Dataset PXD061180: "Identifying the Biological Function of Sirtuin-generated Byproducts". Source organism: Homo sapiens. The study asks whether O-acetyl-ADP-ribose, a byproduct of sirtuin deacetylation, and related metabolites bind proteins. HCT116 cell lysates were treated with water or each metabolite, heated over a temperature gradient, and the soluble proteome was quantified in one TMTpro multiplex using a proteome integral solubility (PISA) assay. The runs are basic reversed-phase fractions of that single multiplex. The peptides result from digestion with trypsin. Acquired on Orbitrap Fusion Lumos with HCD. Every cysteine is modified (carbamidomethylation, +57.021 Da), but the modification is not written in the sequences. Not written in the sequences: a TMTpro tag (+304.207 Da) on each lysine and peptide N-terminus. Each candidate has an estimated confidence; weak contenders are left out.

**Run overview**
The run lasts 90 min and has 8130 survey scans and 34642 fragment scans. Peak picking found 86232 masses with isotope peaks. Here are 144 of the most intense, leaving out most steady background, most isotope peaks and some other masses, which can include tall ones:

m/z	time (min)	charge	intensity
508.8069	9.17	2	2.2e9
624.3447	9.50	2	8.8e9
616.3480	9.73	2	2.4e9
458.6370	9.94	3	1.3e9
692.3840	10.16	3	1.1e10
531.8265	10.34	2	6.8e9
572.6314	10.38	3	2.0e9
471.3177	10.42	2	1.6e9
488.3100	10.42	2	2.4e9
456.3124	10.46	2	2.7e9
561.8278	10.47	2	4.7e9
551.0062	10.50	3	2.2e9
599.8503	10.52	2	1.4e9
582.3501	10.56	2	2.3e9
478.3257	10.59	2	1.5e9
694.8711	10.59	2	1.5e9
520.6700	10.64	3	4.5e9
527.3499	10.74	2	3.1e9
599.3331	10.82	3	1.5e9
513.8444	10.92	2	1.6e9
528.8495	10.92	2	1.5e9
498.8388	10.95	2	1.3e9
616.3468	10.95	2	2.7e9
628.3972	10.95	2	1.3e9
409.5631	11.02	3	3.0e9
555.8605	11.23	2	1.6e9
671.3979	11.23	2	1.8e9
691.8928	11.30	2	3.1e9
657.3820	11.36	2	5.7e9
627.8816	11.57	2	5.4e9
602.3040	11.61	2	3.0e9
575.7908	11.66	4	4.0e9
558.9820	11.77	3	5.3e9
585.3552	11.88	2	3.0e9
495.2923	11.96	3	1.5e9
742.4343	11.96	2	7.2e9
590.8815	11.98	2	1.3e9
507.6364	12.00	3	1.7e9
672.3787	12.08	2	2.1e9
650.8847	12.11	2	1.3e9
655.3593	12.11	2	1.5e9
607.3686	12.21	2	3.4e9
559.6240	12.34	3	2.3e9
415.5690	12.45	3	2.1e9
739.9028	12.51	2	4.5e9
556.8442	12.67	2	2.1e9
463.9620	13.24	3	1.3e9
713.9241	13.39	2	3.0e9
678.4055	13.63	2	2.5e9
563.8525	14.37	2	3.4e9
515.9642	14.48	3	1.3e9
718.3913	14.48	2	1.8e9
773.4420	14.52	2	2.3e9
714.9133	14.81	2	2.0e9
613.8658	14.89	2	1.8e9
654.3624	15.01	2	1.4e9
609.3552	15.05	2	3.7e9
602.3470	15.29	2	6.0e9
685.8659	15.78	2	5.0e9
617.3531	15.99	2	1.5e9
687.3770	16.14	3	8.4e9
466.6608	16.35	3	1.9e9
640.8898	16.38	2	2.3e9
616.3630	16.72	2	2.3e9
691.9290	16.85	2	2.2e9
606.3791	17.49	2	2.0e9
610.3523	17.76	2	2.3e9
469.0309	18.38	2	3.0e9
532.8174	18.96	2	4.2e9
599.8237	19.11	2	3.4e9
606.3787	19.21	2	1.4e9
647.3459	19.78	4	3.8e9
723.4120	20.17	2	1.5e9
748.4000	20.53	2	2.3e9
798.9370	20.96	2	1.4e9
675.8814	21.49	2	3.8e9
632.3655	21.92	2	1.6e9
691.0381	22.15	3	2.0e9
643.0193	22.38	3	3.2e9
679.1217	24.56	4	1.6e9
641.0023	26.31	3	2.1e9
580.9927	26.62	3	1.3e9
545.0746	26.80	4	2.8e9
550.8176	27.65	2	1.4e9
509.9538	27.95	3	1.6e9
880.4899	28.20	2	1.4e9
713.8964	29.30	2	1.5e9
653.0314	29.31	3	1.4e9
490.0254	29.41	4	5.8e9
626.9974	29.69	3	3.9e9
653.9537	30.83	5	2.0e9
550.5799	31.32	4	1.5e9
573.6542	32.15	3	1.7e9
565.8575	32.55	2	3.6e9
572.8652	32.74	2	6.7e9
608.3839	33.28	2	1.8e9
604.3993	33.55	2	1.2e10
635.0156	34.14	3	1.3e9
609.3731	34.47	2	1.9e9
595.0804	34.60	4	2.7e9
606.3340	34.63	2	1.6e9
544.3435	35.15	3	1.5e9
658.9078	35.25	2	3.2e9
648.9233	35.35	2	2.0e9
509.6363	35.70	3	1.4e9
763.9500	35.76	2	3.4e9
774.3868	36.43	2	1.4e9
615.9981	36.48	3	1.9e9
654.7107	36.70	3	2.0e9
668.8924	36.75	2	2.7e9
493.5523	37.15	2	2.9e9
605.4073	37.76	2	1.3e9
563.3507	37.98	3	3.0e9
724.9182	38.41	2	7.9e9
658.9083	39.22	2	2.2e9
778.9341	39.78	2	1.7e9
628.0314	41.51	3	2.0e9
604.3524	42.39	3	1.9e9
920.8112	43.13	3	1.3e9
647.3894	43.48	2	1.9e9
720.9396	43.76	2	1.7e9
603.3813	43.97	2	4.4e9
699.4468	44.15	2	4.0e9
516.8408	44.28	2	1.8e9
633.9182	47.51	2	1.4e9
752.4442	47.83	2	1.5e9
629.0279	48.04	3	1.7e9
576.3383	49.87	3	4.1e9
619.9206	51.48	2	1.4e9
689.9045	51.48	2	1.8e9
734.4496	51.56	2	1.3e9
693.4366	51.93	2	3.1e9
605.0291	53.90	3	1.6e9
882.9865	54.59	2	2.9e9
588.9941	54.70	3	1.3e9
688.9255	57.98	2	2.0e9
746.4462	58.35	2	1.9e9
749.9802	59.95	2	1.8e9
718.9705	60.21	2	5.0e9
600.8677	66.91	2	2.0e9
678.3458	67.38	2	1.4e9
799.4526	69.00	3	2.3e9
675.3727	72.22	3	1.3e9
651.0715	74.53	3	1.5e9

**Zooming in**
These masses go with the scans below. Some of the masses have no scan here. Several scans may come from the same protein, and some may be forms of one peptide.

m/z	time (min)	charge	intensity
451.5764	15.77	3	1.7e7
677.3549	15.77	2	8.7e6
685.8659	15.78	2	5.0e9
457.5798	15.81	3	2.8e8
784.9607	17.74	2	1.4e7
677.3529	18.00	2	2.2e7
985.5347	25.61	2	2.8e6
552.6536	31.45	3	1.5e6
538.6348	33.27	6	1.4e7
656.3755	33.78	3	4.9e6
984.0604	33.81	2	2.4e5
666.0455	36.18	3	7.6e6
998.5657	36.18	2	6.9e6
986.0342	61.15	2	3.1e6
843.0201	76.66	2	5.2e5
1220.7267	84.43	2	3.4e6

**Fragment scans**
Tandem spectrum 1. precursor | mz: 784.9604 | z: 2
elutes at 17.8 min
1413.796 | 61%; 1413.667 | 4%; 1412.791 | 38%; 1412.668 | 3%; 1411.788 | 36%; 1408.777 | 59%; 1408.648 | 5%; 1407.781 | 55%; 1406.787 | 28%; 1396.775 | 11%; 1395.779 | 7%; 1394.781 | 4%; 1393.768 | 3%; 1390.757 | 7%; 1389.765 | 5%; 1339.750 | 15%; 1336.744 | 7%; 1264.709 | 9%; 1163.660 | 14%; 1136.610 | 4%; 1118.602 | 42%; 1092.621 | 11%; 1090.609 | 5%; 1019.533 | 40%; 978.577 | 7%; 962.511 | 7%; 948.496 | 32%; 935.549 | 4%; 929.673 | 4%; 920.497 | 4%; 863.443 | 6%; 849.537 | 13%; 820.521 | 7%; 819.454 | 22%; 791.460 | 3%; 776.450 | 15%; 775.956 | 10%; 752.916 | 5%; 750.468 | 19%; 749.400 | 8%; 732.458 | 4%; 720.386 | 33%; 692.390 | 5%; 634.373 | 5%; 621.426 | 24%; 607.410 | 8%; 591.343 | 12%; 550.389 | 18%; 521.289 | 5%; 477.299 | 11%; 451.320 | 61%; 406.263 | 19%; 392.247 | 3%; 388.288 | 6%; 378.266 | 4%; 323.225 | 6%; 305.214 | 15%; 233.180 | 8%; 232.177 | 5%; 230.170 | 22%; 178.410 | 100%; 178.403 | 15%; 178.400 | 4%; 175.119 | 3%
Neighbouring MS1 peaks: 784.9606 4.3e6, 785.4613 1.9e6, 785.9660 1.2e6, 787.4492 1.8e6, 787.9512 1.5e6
Proposed peptides:
* TANEVEAVK (99%)
Annotation: cleaved tag = 305.214, a1 = 378.266, b1 = 406.263, y1 = 451.320, b2 = 477.299, y2 = 550.389, b3 = 591.343, y3 = 621.426, a4 = 692.390, b4 = 720.386, y4-H2O = 732.458, y4 = 750.468, p-H2O 2+ = 775.956, p-NH3 2+ = 776.450, a5 = 791.460, b5 = 819.454, y5 = 849.537, a6 = 920.497, b6 = 948.496, y6 = 978.577, b7 = 1019.533, a8 = 1090.609, y7 = 1092.621, b8 = 1118.602, y8 = 1163.660

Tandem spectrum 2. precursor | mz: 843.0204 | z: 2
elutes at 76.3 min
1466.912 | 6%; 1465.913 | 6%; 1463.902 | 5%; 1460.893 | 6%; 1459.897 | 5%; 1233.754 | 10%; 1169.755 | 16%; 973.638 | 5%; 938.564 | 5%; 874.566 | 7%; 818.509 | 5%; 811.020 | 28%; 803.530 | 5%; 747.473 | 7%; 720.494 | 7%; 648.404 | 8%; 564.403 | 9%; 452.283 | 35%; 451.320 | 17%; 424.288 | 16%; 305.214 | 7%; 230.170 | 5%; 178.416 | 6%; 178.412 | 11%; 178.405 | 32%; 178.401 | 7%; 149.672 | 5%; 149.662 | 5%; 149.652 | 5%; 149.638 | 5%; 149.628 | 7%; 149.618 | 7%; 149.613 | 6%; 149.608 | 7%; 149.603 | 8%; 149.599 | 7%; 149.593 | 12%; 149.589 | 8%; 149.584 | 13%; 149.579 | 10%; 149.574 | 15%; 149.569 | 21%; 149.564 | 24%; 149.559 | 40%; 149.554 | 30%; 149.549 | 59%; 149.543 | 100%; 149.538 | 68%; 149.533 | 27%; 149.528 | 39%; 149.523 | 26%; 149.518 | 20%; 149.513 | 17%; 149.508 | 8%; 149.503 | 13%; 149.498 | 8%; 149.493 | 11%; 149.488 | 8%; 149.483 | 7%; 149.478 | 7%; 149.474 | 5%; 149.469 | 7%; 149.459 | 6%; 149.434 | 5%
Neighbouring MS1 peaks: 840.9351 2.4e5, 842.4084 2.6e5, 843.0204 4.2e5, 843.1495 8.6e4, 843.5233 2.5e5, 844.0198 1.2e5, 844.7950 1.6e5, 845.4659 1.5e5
Proposed peptides:
* FPVVAM[Oxidation]GVLK (90%)
Annotation: cleaved tag = 305.214, a1 = 424.288, y1 = 451.320, b1 = 452.283, y2 = 564.403, b3 = 648.404, y4 = 720.494, b4 = 747.473, y5-CH4SO = 803.530, p-CH4SO 2+ = 811.020, b5 = 818.509, y6-CH4SO = 874.566, y6 = 938.564, y7-CH4SO = 973.638, y9-CH4SO = 1169.755, y9 = 1233.754

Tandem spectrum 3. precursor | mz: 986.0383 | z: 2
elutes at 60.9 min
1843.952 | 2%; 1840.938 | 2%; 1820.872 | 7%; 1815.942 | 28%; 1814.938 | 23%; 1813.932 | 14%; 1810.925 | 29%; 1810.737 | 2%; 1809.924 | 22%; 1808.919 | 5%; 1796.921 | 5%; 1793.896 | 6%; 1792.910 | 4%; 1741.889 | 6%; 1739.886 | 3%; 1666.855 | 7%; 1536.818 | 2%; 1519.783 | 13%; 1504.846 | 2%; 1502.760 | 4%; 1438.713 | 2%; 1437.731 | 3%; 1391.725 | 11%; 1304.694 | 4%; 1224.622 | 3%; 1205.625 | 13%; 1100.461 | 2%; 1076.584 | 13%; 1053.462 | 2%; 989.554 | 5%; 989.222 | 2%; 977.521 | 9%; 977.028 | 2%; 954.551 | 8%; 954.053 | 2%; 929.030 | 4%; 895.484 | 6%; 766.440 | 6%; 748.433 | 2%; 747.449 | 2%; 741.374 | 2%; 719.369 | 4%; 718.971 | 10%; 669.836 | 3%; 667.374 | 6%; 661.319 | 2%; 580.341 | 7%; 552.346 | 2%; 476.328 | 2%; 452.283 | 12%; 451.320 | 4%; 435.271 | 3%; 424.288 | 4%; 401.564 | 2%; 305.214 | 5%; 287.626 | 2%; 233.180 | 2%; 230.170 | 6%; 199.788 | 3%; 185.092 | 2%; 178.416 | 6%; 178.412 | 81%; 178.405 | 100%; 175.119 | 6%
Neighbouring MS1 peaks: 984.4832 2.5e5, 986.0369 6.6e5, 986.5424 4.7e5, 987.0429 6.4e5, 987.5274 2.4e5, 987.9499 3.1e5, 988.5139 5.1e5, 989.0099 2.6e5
Proposed peptides:
* FQSVESGANNVVFIR (99%)
Annotation: y1 = 175.119, cleaved tag = 305.214, a1 = 424.288, y3 = 435.271, b1 = 452.283, a2 = 552.346, b2 = 580.341, b3 = 667.374, y6 = 747.449, b4-H2O = 748.433, b4 = 766.440, b5 = 895.484, p-H2O 2+ = 977.028, p-NH3 2+ = 977.521, y9 = 989.554, y10 = 1076.584, y11 = 1205.625, b9 = 1224.622, y12 = 1304.694, y13 = 1391.725, b11 = 1437.731, y14-NH3 = 1502.760, y14 = 1519.783

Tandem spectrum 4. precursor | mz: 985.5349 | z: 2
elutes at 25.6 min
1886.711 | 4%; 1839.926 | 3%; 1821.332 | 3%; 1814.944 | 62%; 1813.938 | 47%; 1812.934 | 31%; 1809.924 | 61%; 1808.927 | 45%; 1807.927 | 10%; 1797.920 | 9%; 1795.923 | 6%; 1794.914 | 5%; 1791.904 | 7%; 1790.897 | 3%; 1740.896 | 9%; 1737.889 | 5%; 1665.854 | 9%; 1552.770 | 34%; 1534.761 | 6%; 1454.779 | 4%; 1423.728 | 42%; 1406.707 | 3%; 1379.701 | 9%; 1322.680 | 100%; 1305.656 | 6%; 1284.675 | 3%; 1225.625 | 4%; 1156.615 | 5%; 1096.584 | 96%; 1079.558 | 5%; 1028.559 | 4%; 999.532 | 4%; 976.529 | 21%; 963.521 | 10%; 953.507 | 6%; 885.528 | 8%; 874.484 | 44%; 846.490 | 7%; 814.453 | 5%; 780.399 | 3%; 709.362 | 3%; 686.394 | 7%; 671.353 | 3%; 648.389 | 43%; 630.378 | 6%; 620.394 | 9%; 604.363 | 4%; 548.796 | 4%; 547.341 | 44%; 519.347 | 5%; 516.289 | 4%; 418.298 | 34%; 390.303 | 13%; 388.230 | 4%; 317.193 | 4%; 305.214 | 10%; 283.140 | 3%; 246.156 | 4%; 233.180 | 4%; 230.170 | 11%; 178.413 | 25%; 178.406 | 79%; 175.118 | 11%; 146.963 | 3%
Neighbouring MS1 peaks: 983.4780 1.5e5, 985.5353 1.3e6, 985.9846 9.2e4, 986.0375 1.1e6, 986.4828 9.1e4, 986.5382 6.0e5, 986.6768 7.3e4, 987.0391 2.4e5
Proposed peptides:
* LETPEPGQQGLQAAAR (99%)
Annotation: y1 = 175.118, y2 = 246.156, internal-PGQ = 283.140, cleaved tag = 305.214, y3 = 317.193, y4 = 388.230, a1 = 390.303, b1 = 418.298, y5 = 516.289, a2 = 519.347, b2 = 547.341, y11 2+ = 548.796, a3 = 620.394, b3-H2O = 630.378, b3 = 648.389, y7 = 686.394, y8 = 814.453, a5 = 846.490, b5 = 874.484, p-H2O 2+ = 976.529, y10 = 999.532, b7 = 1028.559, y11-NH3 = 1079.558, y11 = 1096.584, b8 = 1156.615, y12 = 1225.625, b9 = 1284.675, y13-NH3 = 1305.656, y13 = 1322.680, y14-NH3 = 1406.707, y14 = 1423.728, b11 = 1454.779, y15-H2O = 1534.761, y15 = 1552.770

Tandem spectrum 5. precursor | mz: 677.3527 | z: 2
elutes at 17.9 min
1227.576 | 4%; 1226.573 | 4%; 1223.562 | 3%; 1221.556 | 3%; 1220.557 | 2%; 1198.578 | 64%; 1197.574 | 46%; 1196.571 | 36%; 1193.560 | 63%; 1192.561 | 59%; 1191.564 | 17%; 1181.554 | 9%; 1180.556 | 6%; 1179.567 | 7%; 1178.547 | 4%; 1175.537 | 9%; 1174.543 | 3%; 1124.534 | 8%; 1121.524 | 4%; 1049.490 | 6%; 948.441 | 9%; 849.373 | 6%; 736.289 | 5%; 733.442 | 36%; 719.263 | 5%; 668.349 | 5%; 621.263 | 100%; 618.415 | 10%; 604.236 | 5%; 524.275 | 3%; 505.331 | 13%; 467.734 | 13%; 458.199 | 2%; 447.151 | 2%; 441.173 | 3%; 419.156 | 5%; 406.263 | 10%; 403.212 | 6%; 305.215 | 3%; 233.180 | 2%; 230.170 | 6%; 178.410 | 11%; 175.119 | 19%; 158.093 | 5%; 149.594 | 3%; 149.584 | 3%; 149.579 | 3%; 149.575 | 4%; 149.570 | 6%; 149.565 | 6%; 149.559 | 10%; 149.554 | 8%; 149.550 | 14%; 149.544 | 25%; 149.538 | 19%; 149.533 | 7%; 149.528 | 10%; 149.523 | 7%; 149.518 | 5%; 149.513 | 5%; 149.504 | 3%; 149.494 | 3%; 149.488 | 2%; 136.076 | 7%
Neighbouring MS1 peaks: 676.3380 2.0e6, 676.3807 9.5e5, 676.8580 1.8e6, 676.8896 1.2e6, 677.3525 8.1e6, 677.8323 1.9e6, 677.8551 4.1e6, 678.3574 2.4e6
Proposed peptides:
* TVIDYN[Ammonia-loss]GER (70%)
Annotation: Y immonium = 136.076, y1-NH3 = 158.093, y1 = 175.119, cleaved tag = 305.215, b1 = 406.263, y4-NH3 = 441.173, internal-YN[Ammonia-loss]GE = 447.151, y4 = 458.199, b2 = 505.331, y5-NH3 = 604.236, b3 = 618.415, y5 = 621.263, p-H2O 2+ = 668.349, y6-NH3 = 719.263, b4 = 733.442, y6 = 736.289, y7 = 849.373, y8 = 948.441

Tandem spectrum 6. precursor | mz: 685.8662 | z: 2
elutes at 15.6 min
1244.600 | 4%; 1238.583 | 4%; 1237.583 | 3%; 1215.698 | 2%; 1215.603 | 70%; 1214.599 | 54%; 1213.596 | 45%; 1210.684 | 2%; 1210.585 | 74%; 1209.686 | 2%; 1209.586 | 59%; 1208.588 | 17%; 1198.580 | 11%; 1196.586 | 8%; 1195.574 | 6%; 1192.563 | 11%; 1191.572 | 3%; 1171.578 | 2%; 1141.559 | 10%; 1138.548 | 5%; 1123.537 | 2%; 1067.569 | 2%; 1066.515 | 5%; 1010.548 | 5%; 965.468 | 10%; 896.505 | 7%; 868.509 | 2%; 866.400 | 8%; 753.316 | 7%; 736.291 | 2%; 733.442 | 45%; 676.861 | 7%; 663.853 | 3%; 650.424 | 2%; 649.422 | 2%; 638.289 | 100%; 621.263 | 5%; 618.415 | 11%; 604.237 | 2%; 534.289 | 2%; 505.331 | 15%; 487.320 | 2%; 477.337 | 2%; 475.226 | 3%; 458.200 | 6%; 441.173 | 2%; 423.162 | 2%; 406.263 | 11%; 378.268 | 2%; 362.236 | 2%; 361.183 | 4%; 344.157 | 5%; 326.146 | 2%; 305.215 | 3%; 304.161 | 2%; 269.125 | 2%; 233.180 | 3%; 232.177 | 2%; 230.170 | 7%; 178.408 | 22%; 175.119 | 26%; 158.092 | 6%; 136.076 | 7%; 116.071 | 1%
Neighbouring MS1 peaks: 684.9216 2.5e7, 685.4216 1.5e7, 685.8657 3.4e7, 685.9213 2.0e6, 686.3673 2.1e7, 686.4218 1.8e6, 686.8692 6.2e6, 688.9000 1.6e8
Proposed peptides:
* TVIDYNGER (99%)
Annotation: Y immonium = 136.076, y1-NH3 = 158.092, y1 = 175.119, y2 = 304.161, cleaved tag = 305.215, y3-NH3 = 344.157, y3 = 361.183, a1 = 378.268, b1 = 406.263, y4-NH3 = 458.200, y4 = 475.226, a2 = 477.337, b2-H2O = 487.320, b2 = 505.331, b3 = 618.415, y5-NH3 = 621.263, y5 = 638.289, p-H2O 2+ = 676.861, b4 = 733.442, y6-NH3 = 736.291, y6 = 753.316, y7 = 866.400, a5 = 868.509, b5 = 896.505, y8 = 965.468, b6 = 1010.548, b7 = 1067.569

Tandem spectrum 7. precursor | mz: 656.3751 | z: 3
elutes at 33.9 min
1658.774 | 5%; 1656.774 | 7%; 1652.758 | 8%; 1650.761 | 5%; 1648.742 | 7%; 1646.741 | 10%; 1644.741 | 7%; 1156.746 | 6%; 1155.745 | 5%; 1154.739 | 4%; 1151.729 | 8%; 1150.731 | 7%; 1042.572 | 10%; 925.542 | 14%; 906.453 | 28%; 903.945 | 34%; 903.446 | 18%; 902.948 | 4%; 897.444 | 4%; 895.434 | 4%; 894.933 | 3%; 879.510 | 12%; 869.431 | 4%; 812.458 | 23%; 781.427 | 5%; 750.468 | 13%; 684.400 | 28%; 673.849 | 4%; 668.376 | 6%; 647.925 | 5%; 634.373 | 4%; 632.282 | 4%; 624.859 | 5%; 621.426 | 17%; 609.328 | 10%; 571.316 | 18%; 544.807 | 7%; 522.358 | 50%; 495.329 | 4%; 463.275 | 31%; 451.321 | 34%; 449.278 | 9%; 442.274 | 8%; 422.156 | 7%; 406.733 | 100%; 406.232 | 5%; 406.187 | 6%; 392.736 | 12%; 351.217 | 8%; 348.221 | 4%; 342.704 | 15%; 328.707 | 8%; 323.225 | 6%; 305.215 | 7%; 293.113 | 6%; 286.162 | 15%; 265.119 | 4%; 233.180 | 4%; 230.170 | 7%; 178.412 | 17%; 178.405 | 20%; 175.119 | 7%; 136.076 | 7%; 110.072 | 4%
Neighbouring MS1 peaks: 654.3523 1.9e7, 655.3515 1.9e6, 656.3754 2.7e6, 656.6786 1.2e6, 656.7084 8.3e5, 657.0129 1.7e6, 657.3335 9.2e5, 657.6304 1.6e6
Proposed peptides:
* HEIQIYEEVAK (99%)
Annotation: H immonium = 110.072, Y immonium = 136.076, internal-YE-CO = 265.119, b2 2+ = 286.162, internal-YE = 293.113, cleaved tag = 305.215, b3 2+ = 342.704, b4 2+ = 406.733, internal-YEE = 422.156, b1 = 442.274, y1 = 451.321, b5 2+ = 463.275, y2 = 522.358, b6 2+ = 544.807, b2 = 571.316, b7 2+ = 609.328, y3 = 621.426, b8 2+ = 673.849, b3 = 684.400, y4 = 750.468, b4 = 812.458, y5 = 879.510, b5 = 925.542, y6 = 1042.572

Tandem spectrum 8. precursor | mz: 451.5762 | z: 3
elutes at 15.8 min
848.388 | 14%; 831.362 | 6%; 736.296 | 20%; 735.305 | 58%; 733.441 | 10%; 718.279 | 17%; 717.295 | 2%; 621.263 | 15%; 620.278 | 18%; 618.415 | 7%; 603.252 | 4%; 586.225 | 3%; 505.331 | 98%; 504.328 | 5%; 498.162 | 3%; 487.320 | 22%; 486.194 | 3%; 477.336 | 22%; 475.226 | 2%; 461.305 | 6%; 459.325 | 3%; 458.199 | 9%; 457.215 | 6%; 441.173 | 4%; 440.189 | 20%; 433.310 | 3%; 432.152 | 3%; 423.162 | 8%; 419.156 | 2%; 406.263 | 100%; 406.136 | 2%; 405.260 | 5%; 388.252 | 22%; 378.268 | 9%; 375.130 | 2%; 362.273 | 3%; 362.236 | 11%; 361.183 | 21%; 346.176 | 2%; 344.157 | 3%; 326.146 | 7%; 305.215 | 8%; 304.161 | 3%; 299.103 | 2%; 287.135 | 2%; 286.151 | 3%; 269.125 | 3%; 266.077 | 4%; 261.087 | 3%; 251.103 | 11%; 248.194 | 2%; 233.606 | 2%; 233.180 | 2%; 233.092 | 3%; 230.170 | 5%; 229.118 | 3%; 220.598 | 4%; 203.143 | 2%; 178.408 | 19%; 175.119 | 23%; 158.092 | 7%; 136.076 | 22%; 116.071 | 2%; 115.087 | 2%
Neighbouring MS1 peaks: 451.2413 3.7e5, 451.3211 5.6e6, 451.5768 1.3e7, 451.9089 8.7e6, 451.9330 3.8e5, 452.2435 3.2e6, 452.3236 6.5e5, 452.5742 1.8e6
Proposed peptides: none found

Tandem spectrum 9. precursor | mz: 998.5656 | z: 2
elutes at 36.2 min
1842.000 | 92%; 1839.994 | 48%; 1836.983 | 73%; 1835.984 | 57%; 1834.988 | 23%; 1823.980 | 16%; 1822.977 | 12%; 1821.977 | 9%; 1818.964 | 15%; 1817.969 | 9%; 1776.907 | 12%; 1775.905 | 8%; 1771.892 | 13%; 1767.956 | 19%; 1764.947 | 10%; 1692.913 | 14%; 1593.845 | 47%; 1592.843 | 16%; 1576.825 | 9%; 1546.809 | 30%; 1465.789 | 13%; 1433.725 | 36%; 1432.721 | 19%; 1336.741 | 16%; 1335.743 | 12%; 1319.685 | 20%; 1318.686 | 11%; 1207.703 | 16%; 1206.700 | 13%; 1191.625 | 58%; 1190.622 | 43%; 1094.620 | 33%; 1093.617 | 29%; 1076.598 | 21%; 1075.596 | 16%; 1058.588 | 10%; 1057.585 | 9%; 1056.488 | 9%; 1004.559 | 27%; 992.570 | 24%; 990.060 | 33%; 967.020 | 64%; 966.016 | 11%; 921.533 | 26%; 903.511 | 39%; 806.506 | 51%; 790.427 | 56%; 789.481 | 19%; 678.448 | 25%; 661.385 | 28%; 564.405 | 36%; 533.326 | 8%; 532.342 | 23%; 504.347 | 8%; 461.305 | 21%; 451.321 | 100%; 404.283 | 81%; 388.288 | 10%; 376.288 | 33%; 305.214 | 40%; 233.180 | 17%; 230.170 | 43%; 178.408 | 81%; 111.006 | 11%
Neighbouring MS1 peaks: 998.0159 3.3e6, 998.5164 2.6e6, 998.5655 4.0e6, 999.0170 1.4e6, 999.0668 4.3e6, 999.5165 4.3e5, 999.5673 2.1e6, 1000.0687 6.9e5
Proposed peptides:
* VGAEELTADQNLK (99%)
Annotation: cleaved tag = 305.214, a1 = 376.288, b1 = 404.283, y1 = 451.321, b2 = 461.305, a3 = 504.347, b3 = 532.342, y2 = 564.405, b4 = 661.385, y3 = 678.448, y4-NH3 = 789.481, b5 = 790.427, y4 = 806.506, b6 = 903.511, y5 = 921.533, p-NH3 2+ = 990.060, y6 = 992.570, b7 = 1004.559, b8-H2O = 1057.585, b8-H2O M+1 = 1058.588, b8 = 1075.596, y7-NH3 = 1076.598, y7 = 1093.617, y7 M+1 = 1094.620, b9 = 1190.622, b9 M+1 = 1191.625, y8 = 1206.700, y8 M+1 = 1207.703, b10 = 1318.686, y9 = 1335.743, y9 M+1 = 1336.741, b11 = 1432.721, y12 = 1592.843

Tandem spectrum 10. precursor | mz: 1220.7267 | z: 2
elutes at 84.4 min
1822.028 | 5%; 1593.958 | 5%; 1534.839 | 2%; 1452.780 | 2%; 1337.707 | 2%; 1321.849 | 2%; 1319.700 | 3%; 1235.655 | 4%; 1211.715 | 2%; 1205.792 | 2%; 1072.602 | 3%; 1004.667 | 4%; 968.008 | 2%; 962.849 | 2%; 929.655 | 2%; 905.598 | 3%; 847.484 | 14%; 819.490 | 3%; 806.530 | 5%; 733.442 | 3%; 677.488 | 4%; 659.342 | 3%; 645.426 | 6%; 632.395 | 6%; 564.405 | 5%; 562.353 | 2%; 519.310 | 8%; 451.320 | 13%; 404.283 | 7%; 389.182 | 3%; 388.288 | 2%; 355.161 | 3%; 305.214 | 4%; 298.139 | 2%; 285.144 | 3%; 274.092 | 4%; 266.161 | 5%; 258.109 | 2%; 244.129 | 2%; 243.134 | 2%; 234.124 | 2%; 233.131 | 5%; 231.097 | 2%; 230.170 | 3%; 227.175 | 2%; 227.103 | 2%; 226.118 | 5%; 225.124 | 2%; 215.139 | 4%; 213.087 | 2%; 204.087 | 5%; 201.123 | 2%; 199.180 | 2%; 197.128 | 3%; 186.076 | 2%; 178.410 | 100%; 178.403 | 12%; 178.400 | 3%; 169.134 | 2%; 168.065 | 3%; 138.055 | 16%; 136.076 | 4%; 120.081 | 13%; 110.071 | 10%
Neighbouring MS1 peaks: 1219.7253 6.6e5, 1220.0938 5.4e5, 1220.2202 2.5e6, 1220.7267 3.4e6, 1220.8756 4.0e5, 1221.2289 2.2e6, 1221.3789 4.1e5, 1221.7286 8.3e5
Proposed peptides:
* VDLTNPQYTVVVEIIK at M+1 (99%)
Annotation: Y immonium = 136.076, cleaved tag = 305.214, internal-PQY = 389.182, b1 = 404.283, y1 = 451.320, b2 = 519.310, y2 = 564.405, b3 = 632.395, y3 = 677.488, b4 = 733.442, y4 = 806.530, a5 = 819.490, b5 = 847.484, y5 = 905.598, y6 = 1004.667, b7 = 1072.602, p-NH3 2+ = 1211.715, b8 = 1235.655, b11 = 1534.839

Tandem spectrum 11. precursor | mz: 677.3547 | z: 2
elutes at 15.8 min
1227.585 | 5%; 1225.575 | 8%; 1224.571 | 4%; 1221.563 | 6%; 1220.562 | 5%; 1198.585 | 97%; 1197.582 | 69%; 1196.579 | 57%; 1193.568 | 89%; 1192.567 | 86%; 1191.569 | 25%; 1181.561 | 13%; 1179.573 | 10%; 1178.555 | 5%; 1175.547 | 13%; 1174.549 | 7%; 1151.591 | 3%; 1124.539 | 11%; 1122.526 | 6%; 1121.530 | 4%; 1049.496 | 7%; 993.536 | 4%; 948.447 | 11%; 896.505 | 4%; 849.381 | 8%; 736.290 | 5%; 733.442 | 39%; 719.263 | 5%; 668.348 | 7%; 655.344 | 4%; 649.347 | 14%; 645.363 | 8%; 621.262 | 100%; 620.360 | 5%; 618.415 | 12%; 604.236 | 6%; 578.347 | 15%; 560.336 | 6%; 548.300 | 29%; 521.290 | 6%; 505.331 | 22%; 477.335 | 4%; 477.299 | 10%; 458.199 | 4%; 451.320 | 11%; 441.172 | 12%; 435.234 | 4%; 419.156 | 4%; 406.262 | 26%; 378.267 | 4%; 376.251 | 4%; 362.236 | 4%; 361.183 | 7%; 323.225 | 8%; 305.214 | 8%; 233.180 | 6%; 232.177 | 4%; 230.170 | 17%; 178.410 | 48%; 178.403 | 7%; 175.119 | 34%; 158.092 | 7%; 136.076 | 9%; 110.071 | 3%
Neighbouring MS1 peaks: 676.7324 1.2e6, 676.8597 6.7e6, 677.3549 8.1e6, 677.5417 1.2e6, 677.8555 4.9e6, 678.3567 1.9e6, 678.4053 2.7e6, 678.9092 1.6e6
Compared with scan 6, the neutral mass is about 17.02 Da lighter. The peaks in common include that scan's b1, b2, b3, b4, b5, y1 and y3. Shifted by that mass: that scan's y4 to 458.199, y5 to 621.262, y6 to 736.290, y7 to 849.381, y8 to 948.447.
Proposed peptides:
* TVIDYN[Ammonia-loss]GER (90%)
Annotation: Y immonium = 136.076, y1-NH3 = 158.092, y1 = 175.119, cleaved tag = 305.214, y3 = 361.183, a1 = 378.267, b1 = 406.262, y4-NH3 = 441.172, y4 = 458.199, a2 = 477.335, b2 = 505.331, y5-NH3 = 604.236, b3 = 618.415, y5 = 621.262, p-H2O 2+ = 668.348, y6-NH3 = 719.263, b4 = 733.442, y6 = 736.290, y7 = 849.381, b5 = 896.505, y8 = 948.447

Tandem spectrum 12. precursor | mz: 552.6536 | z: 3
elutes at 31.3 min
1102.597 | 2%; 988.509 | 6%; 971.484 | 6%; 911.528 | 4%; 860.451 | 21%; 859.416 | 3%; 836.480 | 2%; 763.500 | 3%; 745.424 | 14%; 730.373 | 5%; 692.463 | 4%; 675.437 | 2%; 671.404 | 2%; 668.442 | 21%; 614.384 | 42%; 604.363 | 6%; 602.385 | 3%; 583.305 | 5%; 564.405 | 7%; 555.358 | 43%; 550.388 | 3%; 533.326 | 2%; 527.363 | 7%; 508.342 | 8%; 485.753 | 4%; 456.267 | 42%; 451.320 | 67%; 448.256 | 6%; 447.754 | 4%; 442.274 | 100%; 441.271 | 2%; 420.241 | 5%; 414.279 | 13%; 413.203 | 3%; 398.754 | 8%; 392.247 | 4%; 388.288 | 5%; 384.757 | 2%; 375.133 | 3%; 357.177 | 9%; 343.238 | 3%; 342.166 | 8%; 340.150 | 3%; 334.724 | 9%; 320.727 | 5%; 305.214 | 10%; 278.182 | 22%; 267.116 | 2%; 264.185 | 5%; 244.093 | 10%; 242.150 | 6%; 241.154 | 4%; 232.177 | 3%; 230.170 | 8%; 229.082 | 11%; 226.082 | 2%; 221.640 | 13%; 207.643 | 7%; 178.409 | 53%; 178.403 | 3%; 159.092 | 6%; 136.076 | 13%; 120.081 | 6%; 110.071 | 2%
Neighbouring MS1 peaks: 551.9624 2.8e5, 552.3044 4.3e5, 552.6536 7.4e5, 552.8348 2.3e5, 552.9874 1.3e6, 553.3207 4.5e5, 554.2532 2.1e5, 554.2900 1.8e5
Proposed peptides:
* HILQDMYK (99%)
Annotation: H immonium = 110.071, Y immonium = 136.076, b1 2+ = 221.640, internal-LQ = 242.150, internal-QD = 244.093, b2 2+ = 278.182, cleaved tag = 305.214, b3 2+ = 334.724, internal-LQD = 357.177, internal-QDM = 375.133, b4 2+ = 398.754, a1 = 414.279, b1 = 442.274, b5-NH3 2+ = 447.754, y1 = 451.320, b5 2+ = 456.267, y5-H2O 2+ = 485.753, a2 = 527.363, b2 = 555.358, y2 = 614.384, b3 = 668.442, y3 = 745.424, y4 = 860.451, b5 = 911.528, y5-NH3 = 971.484, y5 = 988.509

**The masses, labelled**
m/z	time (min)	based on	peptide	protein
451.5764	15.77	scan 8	unknown	-
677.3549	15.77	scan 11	TVIDYN[Ammonia-loss]GER	P4HB
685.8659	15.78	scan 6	TVIDYNGER	P4HB
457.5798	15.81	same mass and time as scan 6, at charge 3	TVIDYNGER	P4HB
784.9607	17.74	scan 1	TANEVEAVK	P4HB
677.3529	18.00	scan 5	TVIDYN[Ammonia-loss]GER (uncertain)	P4HB, if the peptide is right
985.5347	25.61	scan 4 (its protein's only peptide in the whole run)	LETPEPGQQGLQAAAR	PIMREG (rests on one peptide)
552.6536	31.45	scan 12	HILQDMYK	THUMPD1
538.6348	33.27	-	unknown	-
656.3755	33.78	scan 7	HEIQIYEEVAK	PALS2
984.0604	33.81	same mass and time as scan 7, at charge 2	HEIQIYEEVAK	PALS2
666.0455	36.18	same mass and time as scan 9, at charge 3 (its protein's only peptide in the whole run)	VGAEELTADQNLK	RRP1 (rests on one peptide)
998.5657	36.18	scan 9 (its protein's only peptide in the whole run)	VGAEELTADQNLK	RRP1 (rests on one peptide)
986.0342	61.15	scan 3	FQSVESGANNVVFIR	THUMPD1
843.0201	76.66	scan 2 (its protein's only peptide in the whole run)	FPVVAM[Oxidation]GVLK	NELFCD (rests on one peptide)
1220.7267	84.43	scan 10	VDLTNPQYTVVVEIIK at M+1	THUMPD1

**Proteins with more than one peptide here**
- Scans 1, 6 and 11: 2 peptides of Protein disulfide-isomerase (P4HB, P07237). These scans cover residues 428-436 and 453-461 of its 508 residues. Scan 5 may belong here too.
- Scans 3, 10 and 12: 3 peptides of THUMP domain-containing protein 1 (THUMPD1, Q9NXG2). These scans cover residues 117-131, 143-150 and 230-245 of its 353 residues.